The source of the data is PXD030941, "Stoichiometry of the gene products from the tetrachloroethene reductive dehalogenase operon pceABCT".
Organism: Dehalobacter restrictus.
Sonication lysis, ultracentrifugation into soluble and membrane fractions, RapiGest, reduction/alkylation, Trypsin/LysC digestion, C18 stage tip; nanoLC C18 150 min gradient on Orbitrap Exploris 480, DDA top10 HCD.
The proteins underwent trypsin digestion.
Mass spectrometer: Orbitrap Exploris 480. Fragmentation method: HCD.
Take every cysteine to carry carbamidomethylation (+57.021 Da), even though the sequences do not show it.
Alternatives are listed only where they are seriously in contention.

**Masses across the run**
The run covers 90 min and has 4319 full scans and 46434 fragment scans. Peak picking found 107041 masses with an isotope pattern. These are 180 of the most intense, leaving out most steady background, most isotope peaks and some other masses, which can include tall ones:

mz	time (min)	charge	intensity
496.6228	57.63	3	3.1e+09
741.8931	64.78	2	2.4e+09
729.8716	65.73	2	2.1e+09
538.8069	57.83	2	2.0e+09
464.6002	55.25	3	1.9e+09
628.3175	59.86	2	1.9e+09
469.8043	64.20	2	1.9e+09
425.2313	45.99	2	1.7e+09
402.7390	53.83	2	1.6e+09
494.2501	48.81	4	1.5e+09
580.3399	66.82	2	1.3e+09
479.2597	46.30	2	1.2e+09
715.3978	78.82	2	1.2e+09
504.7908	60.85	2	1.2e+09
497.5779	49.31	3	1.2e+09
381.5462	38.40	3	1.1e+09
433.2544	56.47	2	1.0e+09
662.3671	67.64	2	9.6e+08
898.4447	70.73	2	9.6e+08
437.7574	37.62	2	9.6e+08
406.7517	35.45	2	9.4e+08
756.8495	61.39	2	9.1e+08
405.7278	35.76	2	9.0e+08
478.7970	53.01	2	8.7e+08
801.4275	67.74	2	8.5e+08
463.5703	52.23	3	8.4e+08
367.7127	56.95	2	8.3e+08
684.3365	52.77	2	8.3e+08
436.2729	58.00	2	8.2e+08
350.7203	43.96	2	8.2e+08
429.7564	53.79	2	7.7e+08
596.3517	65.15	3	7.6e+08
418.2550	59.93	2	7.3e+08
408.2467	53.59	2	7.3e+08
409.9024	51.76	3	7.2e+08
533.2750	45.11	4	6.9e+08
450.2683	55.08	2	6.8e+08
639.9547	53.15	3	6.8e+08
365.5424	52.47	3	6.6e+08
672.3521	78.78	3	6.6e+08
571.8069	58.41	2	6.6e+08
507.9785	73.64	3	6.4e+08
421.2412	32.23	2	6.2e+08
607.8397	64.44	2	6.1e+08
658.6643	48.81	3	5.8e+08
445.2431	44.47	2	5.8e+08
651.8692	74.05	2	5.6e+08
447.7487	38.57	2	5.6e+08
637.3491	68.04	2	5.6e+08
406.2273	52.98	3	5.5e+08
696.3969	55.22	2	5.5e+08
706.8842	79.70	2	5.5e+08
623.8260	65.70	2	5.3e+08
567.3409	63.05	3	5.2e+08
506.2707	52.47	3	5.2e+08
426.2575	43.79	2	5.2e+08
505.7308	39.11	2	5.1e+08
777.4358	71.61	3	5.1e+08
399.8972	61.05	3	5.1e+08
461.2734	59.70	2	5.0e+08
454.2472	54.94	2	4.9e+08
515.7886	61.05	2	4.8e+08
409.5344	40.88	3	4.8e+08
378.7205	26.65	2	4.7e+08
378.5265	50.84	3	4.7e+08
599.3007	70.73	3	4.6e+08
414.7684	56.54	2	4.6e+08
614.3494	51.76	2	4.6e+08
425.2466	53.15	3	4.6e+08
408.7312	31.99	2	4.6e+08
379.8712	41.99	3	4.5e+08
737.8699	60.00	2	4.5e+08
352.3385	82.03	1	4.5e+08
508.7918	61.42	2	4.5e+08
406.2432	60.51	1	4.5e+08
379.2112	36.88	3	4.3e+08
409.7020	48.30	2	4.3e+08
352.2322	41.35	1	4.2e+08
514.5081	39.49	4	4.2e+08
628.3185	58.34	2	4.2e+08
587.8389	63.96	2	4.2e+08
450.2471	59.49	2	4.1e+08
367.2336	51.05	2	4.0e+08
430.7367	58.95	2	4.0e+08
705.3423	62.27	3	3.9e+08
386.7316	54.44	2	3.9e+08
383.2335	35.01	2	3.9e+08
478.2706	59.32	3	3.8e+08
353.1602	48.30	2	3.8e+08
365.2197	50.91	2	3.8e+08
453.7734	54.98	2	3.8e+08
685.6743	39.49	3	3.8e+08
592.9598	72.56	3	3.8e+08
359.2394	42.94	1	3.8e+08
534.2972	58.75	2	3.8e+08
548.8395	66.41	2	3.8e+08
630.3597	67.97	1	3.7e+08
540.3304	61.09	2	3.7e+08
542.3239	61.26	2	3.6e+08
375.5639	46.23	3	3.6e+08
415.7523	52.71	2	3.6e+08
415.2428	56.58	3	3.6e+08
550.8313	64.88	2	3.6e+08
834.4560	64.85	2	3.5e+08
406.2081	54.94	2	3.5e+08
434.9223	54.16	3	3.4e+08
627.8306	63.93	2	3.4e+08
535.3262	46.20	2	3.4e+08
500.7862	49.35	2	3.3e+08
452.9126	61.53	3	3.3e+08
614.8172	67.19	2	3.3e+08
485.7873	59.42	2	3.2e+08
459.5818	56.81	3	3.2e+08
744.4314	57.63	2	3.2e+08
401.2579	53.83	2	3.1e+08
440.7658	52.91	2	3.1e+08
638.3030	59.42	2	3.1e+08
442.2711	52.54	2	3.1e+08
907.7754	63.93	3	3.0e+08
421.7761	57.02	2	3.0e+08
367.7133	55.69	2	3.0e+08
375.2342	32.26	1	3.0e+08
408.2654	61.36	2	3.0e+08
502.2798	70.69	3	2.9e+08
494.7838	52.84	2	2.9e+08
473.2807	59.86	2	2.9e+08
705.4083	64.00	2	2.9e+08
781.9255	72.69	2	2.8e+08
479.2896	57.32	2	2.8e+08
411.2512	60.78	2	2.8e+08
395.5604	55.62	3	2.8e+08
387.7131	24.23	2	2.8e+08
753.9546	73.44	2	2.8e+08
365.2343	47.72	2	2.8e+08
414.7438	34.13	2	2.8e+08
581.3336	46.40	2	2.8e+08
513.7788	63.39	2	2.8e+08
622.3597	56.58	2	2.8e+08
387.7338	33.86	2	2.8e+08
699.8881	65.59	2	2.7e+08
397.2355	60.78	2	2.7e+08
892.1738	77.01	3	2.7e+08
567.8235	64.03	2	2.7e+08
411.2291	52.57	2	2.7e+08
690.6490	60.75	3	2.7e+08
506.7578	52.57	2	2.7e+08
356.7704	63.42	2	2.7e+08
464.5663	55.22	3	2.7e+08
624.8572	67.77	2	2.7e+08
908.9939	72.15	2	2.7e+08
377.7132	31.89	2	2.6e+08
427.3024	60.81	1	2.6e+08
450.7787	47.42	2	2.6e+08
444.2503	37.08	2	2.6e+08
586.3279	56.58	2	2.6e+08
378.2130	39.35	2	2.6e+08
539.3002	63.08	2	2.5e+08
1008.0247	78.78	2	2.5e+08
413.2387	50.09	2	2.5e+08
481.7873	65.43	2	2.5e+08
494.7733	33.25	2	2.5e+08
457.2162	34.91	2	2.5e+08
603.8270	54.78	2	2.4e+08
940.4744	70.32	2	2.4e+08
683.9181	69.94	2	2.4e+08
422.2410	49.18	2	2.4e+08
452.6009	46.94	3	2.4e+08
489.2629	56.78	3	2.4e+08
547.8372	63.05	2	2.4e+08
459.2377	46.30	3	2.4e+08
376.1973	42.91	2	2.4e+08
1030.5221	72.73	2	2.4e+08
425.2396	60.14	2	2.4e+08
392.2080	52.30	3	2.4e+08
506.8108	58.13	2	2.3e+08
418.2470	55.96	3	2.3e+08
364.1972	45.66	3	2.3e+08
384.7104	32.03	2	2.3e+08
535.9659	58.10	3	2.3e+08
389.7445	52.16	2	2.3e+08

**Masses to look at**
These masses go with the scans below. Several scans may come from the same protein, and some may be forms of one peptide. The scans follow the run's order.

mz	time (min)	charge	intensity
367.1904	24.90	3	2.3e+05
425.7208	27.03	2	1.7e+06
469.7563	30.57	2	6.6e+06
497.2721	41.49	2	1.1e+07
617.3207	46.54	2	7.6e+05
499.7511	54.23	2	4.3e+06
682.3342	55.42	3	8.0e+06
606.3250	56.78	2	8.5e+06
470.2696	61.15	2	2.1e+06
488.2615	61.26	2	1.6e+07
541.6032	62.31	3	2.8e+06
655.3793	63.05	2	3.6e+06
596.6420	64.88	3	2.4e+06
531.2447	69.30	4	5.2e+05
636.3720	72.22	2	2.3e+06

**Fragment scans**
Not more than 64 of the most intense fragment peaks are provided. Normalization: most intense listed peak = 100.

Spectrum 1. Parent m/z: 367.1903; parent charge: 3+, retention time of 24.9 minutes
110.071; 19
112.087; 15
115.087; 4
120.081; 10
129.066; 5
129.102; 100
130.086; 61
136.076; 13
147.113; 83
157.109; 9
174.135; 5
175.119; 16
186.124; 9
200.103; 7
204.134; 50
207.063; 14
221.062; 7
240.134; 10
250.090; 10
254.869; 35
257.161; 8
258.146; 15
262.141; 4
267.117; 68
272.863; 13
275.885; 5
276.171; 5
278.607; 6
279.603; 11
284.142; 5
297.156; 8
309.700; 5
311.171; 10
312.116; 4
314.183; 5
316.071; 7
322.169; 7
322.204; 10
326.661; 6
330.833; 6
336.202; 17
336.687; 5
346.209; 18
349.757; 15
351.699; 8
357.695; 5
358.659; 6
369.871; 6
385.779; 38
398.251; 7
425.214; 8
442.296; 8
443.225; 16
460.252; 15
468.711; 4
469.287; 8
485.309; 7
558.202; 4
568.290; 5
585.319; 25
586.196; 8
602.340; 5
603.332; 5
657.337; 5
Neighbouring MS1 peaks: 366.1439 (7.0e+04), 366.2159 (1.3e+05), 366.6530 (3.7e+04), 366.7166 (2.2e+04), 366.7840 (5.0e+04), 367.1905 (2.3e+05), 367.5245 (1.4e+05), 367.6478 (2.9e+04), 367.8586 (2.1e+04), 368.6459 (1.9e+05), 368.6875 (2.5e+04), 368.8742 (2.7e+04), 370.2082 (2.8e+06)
Peak assignments: no ion series assigned
Proposed peptide: not identified

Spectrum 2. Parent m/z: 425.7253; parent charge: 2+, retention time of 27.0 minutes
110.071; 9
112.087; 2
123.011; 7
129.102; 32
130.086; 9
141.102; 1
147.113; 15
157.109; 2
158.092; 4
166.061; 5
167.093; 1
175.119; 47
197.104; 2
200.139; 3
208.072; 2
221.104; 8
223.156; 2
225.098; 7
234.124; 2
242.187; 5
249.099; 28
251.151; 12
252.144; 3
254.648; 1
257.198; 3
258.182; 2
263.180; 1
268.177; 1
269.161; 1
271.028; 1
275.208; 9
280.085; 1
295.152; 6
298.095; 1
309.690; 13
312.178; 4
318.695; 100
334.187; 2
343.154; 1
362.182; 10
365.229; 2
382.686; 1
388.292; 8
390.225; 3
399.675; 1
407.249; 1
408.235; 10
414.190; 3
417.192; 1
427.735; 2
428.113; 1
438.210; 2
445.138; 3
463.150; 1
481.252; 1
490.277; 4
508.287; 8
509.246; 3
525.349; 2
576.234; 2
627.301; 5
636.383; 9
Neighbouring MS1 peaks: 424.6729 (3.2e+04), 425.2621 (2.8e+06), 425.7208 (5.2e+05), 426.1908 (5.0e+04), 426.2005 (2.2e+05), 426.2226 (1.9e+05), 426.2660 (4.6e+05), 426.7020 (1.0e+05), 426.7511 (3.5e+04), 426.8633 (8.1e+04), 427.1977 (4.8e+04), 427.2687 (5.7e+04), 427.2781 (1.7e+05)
Peak assignments: no ion series assigned
Proposed peptide: no confident match

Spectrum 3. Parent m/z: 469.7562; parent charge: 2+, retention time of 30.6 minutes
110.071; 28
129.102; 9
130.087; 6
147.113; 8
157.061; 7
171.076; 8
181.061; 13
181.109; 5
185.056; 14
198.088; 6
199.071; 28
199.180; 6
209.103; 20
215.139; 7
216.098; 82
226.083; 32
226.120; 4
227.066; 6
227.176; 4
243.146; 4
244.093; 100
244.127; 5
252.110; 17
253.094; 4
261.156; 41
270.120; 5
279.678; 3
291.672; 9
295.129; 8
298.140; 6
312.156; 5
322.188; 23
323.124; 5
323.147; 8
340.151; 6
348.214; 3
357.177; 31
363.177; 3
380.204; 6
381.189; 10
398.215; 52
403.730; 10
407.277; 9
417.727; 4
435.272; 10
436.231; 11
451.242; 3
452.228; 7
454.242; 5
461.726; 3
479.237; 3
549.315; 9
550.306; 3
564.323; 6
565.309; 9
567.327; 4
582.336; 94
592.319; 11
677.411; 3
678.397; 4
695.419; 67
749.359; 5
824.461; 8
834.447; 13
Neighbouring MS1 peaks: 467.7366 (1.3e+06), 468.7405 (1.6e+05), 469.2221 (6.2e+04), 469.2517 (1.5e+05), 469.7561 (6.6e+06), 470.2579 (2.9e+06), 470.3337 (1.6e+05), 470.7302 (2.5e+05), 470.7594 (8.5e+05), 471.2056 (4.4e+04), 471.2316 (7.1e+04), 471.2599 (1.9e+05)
Peak assignments:
immonium H	110.071
y1-H2O	129.102
y1-NH3	130.087
y1	147.113
internal-AH-CO	181.109
internal-II-CO	199.180
internal-AH	209.103
a2	216.098
b2-H2O	226.083
b2-NH3	227.066
internal-II	227.176
y2-H2O	243.146
b2	244.093
y2-NH3	244.127
internal-HN	252.110
y2	261.156
y5²⁺	291.672
internal-IAH	322.188
internal-AHN	323.147
b3-NH3	340.151
y6²⁺	348.214
b3	357.177
y3-H2O	380.204
y3-NH3	381.189
y3	398.215
y7-H2O²⁺	403.730
internal-IIAH	435.272
internal-IAHN	436.231
y4-H2O	451.242
y4-NH3	452.228
y5-NH3	565.309
y5	582.336
y6-NH3	678.397
y6	695.419
y7	824.461
Proposed peptide: NEIIAHNK
Confidence: highly likely, 90%

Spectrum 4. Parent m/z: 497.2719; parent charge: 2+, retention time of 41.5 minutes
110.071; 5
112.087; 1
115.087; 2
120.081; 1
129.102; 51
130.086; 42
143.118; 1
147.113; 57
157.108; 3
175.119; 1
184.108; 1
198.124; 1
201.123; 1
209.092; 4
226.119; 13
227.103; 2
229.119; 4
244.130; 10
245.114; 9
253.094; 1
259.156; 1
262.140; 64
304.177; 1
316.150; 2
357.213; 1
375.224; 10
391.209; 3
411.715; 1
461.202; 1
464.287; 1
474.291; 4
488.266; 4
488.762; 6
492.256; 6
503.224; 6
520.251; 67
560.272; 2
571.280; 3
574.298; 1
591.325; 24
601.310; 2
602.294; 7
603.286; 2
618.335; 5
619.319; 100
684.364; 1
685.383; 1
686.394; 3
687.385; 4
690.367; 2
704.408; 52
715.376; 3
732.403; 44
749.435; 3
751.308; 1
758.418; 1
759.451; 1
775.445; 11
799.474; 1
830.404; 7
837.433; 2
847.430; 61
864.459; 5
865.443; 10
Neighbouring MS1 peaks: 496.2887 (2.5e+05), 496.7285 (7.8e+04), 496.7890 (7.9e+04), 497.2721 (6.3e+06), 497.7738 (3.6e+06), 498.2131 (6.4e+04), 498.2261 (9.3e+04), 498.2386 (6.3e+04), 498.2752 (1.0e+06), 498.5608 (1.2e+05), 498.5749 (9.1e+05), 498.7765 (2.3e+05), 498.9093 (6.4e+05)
Peak assignments:
immonium R-NH3	112.087
immonium F	120.081
y1-H2O	129.102
y1-NH3	130.086
y1	147.113
internal-EV-CO	201.123
internal-EV	229.119
y2-H2O	244.130
y2-NH3	245.114
y2	262.140
b2	304.177
internal-SEV	316.150
y3-H2O	357.213
y3	375.224
b3	391.209
y4	474.291
p-H2O²⁺	488.266
p-NH3²⁺	488.762
a4	492.256
b4-NH3	503.224
b4	520.251
a5	591.325
b5-H2O	601.310
b5-NH3	602.294
b5	619.319
y6	690.367
a6	704.408
b6-NH3	715.376
b6	732.403
b7-NH3	830.404
y7	837.433
b7	847.430
Proposed peptide: RFSEVIDK
Confidence: almost certain, 99%

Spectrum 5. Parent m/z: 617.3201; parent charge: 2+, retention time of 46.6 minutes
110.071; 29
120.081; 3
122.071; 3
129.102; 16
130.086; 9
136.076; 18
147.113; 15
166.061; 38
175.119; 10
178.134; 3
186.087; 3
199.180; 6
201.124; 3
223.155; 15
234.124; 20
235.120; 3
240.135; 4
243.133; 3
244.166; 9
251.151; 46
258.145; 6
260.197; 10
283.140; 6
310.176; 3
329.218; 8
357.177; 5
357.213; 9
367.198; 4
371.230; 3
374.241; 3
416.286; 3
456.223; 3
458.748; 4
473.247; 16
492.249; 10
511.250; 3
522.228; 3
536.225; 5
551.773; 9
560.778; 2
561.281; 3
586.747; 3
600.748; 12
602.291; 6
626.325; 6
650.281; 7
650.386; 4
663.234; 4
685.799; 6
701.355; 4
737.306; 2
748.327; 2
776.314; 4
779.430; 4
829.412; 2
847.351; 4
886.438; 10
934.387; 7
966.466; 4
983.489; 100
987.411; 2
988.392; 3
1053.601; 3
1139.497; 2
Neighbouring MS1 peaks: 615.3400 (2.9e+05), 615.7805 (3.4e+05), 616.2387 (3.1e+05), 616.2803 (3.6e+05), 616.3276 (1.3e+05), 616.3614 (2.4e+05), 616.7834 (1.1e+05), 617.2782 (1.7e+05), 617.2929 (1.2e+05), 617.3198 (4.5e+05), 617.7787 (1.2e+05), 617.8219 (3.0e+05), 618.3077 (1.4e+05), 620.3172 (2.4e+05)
Peak assignments:
immonium H	110.071
y1	175.119
internal-GQ	186.087
a2	223.155
internal-HP	235.120
b2	251.151
internal-PGQ	283.140
internal-QVE	357.177
y4-NH3	456.223
y4	473.247
y9²⁺	492.249
internal-PGQVE	511.250
y10-H2O²⁺	551.773
y10²⁺	560.778
y10²⁺ 13C	561.281
y5	602.291
y6	701.355
y7	829.412
y8	886.438
y9-NH3	966.466
y9	983.489
Proposed peptide: IHPGQVEPSNR
Confidence: almost certain, 99%

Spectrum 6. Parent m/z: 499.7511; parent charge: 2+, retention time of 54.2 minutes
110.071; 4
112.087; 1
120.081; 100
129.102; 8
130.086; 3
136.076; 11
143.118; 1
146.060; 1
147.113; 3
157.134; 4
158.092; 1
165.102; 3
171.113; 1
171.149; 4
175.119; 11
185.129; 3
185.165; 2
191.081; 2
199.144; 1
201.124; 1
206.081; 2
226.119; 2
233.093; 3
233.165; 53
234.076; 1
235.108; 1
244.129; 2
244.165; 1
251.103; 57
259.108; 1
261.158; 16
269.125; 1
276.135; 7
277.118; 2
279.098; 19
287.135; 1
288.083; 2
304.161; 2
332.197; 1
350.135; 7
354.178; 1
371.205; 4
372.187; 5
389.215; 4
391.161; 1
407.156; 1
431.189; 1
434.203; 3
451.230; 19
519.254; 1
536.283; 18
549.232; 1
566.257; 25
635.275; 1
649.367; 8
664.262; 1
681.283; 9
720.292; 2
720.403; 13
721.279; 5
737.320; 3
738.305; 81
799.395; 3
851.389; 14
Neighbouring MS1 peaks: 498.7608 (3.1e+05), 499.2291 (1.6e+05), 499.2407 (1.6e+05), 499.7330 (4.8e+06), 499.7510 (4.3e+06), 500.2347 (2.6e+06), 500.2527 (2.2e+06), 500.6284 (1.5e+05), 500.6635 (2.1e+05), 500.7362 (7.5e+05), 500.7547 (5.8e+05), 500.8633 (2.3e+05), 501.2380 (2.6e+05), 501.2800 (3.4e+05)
Peak assignments:
immonium F	120.081
y1-H2O	129.102
y1-NH3	130.086
immonium Y	136.076
y1	147.113
internal-AI-CO	157.134
internal-AI	185.129
internal-YA	235.108
y2-NH3	244.129
a2	251.103
y2	261.158
internal-FQ	276.135
b2	279.098
internal-AIF	332.197
b3	350.135
y3-H2O	371.205
y3-NH3	372.187
y3	389.215
y4-NH3	519.254
y4	536.283
y5	649.367
y6	720.403
Proposed peptide: DYAIFQNK
Confidence: almost certain, 99%

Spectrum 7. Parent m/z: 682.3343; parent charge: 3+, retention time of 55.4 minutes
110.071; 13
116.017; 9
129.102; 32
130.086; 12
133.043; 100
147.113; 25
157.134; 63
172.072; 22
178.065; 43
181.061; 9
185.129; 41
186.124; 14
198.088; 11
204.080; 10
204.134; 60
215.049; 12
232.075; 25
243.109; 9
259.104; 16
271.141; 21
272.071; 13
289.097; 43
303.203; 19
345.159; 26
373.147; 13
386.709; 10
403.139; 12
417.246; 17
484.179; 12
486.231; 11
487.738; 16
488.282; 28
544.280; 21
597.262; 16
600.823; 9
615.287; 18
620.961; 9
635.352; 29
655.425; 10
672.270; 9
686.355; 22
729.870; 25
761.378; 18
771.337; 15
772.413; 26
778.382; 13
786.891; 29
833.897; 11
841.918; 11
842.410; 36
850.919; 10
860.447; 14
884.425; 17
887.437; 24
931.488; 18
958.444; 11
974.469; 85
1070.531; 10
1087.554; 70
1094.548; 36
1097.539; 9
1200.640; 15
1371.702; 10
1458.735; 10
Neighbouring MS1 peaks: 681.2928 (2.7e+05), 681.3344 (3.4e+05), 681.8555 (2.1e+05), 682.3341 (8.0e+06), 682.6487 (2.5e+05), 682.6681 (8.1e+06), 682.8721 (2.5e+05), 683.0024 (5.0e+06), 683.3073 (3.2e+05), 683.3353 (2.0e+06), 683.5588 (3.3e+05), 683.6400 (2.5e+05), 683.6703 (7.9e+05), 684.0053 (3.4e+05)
Peak assignments:
immonium H	110.071
y1-H2O	129.102
y1-NH3	130.086
immonium C(cam)	133.043
y1	147.113
a2	157.134
internal-GN	172.072
b2	185.129
y2-H2O	186.124
internal-AC-CO	204.080
y2	204.134
internal-AC	232.075
internal-QN	243.109
internal-NSG	259.104
internal-NVG	271.141
internal-CQ	289.097
y3	303.203
b3	345.159
internal-NSGN	373.147
y7²⁺	386.709
internal-CQN	403.139
y4	417.246
y9²⁺	487.738
y5	488.282
y10²⁺	544.280
y11²⁺	600.823
y17³⁺	620.961
y6	635.352
y13²⁺	686.355
y14²⁺	729.870
y7	772.413
y15-NH3²⁺	778.382
y15²⁺	786.891
y16-H2O²⁺	841.918
y16-NH3²⁺	842.410
y16²⁺	850.919
y8	887.437
b9	958.444
y9	974.469
y10-NH3	1070.531
y10	1087.554
y11	1200.640
y13	1371.702
y14	1458.735
Proposed peptide: IACQNSGNILSDHFANVGK
Confidence: almost certain, 99%

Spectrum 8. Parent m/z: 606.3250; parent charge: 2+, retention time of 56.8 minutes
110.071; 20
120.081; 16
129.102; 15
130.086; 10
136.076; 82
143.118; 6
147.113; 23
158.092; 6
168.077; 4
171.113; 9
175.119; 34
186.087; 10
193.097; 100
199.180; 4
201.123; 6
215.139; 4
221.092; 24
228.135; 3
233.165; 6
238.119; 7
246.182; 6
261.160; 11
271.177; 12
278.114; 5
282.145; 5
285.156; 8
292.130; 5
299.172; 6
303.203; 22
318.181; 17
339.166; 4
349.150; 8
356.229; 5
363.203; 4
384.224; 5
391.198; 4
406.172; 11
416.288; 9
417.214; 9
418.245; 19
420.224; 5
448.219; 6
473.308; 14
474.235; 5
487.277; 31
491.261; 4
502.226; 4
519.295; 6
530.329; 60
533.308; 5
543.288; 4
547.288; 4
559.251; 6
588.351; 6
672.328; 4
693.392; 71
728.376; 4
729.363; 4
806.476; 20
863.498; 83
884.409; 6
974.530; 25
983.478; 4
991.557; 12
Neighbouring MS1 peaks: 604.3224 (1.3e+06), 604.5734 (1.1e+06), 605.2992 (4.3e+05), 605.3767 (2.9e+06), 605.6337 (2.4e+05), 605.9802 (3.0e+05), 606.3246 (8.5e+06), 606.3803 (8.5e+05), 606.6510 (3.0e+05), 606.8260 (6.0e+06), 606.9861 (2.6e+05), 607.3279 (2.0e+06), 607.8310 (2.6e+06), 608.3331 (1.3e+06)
Peak assignments:
y1-H2O	129.102
y1-NH3	130.086
immonium Y	136.076
internal-GL-CO	143.118
y1	147.113
internal-QG-CO	158.092
internal-GL	171.113
internal-QG	186.087
a2	193.097
b2	221.092
internal-GGL	228.135
y2	246.182
internal-YGG	278.114
internal-GGLG	285.156
internal-YQ	292.130
internal-QGL	299.172
y3	303.203
b3	349.150
internal-GLYG	391.198
b4	406.172
y4	416.288
y5	473.308
b5-NH3	502.226
y6	530.329
y7	693.392
y8	806.476
y9	863.498
y10-NH3	974.530
y10	991.557
Proposed peptide: GYQGLYGGLGVK
Confidence: almost certain, 99%

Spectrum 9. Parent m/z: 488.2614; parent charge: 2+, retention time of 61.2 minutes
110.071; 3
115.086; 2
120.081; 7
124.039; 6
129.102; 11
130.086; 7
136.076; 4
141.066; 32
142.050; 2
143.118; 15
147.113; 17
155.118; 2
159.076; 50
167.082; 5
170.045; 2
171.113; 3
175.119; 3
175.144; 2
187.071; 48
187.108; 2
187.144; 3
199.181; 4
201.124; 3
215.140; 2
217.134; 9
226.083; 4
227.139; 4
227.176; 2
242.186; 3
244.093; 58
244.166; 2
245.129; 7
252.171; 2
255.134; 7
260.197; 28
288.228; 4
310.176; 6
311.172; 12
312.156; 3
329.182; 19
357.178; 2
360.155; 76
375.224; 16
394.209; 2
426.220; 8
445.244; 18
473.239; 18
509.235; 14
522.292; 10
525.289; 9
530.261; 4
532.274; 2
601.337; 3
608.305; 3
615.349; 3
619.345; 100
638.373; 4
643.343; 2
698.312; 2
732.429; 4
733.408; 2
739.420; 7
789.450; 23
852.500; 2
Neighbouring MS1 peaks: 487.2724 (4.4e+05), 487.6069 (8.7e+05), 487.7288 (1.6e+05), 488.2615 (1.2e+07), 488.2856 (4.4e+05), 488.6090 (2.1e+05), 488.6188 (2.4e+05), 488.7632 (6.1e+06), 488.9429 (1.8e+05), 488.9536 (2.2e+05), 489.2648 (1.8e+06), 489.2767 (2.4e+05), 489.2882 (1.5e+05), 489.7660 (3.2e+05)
Peak assignments:
immonium F	120.081
y1-H2O	129.102
y1-NH3	130.086
internal-GL-CO	143.118
y1	147.113
a2	159.076
internal-GL	171.113
b2	187.071
internal-PF-CO	217.134
b3-H2O	226.083
y2-H2O	242.186
b3	244.093
internal-PF	245.129
y2	260.197
y5²⁺	310.176
a4	329.182
b4	357.178
internal-PFD	360.155
y3	375.224
internal-LPFD	473.239
y4	522.292
y5-H2O	601.337
y5	619.345
b7-H2O	698.312
y6	732.429
y7	789.450
Proposed peptide: GEGLPFDIK
Confidence: almost certain, 99%

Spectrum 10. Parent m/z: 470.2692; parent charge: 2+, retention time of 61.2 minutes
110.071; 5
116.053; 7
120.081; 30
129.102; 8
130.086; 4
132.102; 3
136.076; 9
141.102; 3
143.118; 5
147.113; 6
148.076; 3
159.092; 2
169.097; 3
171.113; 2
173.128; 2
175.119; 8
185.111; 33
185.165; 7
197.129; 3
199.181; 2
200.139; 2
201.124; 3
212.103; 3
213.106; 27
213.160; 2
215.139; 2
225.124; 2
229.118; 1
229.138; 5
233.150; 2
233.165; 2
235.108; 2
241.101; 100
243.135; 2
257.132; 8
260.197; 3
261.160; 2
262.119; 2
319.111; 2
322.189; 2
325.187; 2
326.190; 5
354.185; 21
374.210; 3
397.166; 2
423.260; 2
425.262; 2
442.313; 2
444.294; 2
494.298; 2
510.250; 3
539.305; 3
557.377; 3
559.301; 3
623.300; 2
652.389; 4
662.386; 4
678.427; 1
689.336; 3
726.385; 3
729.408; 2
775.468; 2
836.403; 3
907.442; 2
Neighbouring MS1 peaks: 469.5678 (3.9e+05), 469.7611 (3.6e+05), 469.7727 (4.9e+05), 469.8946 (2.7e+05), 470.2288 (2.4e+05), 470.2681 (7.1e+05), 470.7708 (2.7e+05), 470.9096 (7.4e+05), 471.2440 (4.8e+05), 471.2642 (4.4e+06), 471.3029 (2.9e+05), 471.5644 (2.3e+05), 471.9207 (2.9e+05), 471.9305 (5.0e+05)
Peak assignments:
immonium F	120.081
y1-H2O	129.102
y1-NH3	130.086
immonium Y	136.076
y1	147.113
y2	260.197
b2	262.119
y3	423.260
y4	494.298
Proposed peptide: FNALAYIK
Confidence: highly likely, 90%

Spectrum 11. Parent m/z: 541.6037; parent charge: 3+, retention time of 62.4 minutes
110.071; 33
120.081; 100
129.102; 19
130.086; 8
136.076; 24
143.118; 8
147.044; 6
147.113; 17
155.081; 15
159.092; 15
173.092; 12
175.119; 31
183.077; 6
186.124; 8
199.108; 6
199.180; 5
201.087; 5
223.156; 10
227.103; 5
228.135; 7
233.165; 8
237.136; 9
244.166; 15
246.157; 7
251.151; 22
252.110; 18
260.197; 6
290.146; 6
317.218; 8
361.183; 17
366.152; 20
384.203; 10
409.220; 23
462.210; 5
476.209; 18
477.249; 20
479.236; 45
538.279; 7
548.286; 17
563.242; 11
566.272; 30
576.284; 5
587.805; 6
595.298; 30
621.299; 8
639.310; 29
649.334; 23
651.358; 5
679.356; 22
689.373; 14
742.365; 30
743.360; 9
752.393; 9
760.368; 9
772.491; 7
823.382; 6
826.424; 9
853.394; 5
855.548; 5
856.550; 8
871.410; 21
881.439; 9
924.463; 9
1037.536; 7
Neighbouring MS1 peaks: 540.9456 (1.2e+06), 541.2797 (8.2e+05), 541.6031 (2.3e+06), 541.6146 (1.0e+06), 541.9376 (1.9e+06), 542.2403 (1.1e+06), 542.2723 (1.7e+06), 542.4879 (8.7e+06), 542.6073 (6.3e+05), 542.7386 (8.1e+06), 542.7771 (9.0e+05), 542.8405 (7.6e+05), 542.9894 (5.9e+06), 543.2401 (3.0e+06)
Peak assignments:
immonium H	110.071
immonium F	120.081
immonium Y	136.076
immonium W	159.092
y1	175.119
a2	223.156
y2	246.157
b2	251.151
y3	409.220
internal-IEFW	576.284
y4	595.298
b6-H2O	621.299
b6	639.310
y5	742.365
b7	752.393
y6-H2O	853.394
y6	871.410
b8	881.439
Proposed peptide: HLTTEGIEFWYAR
Confidence: almost certain, 99%

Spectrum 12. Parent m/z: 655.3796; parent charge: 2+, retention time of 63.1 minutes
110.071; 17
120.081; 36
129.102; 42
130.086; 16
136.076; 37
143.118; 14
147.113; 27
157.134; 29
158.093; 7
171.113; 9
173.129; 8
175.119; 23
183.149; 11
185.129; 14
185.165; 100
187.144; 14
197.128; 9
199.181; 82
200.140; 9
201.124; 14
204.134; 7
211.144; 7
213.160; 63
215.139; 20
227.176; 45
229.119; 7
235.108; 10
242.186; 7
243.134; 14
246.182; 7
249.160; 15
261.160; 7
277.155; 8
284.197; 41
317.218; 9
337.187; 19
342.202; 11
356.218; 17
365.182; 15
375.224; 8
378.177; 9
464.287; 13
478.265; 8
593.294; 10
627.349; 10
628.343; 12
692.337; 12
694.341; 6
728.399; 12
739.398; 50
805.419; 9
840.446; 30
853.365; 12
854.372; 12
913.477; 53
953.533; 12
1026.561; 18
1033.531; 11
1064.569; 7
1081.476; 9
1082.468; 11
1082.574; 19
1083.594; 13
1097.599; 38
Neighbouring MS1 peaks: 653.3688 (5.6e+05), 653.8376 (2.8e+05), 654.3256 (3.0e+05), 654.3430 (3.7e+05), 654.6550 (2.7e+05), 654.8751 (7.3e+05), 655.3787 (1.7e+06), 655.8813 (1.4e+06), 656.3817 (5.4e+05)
Peak assignments:
immonium F	120.081
y1-H2O	129.102
y1-NH3	130.086
immonium Y	136.076
y1	147.113
a2	185.165
b2	213.160
y2	246.182
b3	284.197
y3	317.218
y4	464.287
y5	627.349
y6	728.399
y8	913.477
y9	1026.561
b10	1064.569
y10	1097.599
Proposed peptide: VIAIGQTYFAVK
Confidence: almost certain, 99%

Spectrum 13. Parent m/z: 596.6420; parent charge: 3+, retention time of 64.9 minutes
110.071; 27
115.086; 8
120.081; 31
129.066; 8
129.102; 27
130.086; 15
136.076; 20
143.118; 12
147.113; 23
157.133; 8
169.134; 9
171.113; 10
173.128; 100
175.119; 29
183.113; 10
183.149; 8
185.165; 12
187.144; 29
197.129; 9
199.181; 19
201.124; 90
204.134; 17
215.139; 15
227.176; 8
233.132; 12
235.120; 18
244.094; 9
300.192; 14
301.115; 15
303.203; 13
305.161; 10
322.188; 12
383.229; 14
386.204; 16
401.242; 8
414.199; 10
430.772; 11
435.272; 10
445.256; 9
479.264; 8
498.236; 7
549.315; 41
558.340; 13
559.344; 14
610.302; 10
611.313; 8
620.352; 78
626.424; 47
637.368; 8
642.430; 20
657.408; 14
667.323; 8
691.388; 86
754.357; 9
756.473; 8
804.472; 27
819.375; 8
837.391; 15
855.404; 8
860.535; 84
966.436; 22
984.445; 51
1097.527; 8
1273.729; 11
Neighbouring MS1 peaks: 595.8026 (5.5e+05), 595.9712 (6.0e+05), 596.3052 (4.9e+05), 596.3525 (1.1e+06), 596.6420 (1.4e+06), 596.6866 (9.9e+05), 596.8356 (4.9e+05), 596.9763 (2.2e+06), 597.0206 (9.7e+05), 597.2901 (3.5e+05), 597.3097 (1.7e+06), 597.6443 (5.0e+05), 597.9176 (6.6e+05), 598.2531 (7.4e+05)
Peak assignments:
immonium H	110.071
immonium F	120.081
y1	175.119
a2	199.181
b2	227.176
y2-NH3	305.161
y2	322.188
y3	435.272
b4	479.264
y4	549.315
b5	610.302
y5	620.352
b6	667.323
y6	691.388
b7	754.357
y7	804.472
b8-H2O	837.391
b8	855.404
b9-H2O	966.436
b9	984.445
b10	1097.527
Proposed peptide: ILDHMGSTELAANLFR
Confidence: almost certain, 99%

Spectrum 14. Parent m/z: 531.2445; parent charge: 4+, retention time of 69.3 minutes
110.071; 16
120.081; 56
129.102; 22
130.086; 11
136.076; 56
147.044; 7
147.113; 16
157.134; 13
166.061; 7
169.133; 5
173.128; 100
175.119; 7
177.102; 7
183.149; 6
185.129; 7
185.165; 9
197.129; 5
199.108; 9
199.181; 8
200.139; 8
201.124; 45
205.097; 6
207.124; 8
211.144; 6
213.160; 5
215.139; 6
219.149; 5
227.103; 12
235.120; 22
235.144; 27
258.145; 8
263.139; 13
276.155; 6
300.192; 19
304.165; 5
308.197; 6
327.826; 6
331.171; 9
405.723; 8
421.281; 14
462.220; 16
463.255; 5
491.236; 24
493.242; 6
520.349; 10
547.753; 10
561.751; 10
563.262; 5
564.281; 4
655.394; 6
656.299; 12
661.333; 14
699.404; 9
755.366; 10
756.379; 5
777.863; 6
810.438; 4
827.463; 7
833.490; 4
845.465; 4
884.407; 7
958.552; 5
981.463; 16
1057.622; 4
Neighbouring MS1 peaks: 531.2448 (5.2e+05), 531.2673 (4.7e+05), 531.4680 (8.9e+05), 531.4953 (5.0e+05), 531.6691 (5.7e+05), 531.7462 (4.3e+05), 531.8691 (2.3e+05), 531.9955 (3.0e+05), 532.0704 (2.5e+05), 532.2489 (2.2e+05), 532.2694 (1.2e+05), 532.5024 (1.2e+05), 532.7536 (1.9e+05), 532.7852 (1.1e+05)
Peak assignments: no ion series assigned
Proposed peptide: unknown

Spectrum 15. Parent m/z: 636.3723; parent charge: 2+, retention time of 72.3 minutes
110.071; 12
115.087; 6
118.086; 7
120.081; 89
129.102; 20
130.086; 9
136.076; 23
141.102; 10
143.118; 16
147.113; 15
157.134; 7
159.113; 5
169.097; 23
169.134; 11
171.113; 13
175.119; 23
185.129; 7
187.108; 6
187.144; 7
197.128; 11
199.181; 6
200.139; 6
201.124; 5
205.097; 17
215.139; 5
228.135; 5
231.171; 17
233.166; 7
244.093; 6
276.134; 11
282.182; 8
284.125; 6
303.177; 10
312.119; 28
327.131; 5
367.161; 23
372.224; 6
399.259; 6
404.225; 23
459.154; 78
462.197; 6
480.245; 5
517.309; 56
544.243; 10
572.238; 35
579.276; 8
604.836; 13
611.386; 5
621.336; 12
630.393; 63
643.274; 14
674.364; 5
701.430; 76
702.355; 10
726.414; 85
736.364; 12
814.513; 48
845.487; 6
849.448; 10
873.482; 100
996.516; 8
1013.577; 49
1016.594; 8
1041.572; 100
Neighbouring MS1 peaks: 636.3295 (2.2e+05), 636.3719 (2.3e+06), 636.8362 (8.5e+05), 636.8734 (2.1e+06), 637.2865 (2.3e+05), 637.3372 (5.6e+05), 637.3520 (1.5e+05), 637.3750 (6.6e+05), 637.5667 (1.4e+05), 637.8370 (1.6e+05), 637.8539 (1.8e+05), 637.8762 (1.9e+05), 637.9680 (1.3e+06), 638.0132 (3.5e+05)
Peak assignments:
y1	118.086
immonium F	120.081
y2	231.171
internal-PAI	282.182
y4	399.259
b5	611.386
b6	726.414
a7	845.487
b7	873.482
a9	1013.577
b9	1041.572
Proposed peptide: RLVIEDFPAIV
Confidence: almost certain, 98%

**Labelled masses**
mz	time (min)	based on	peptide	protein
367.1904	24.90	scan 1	not assigned	-
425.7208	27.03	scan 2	not assigned	-
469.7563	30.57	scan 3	NEIIAHNK	dinD
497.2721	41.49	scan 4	RFSEVIDK	dinD
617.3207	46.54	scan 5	IHPGQVEPSNR	-
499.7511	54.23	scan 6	DYAIFQNK	dinD
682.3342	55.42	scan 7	IACQNSGNILSDHFANVGK	dinD
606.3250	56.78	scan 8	GYQGLYGGLGVK	dinD
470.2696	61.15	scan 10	FNALAYIK	-
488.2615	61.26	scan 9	GEGLPFDIK	Fe-S-containing hydro-lyase (A0A857DMB0)
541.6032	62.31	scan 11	HLTTEGIEFWYAR	dinD
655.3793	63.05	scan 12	VIAIGQTYFAVK	dinD
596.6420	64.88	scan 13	ILDHMGSTELAANLFR	dinD
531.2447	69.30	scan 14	not assigned	-
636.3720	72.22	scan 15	RLVIEDFPAIV	Fe-S-containing hydro-lyase (A0A857DMB0)

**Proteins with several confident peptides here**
- Scans 3, 4, 6, 7, 8, 11, 12 and 13: 8 peptides of DNA damage-inducible protein D (dinD, A0A857DGS0). These scans cover residues 17-29, 42-49, 52-70, 105-116, 140-147, 163-182 and 196-211 of its 278 residues.
- Scans 9 and 15: 2 peptides of Fe-S-containing hydro-lyase (GQ588_13140, A0A857DMB0). These scans cover residues 54-62 and 160-170 of its 191 residues.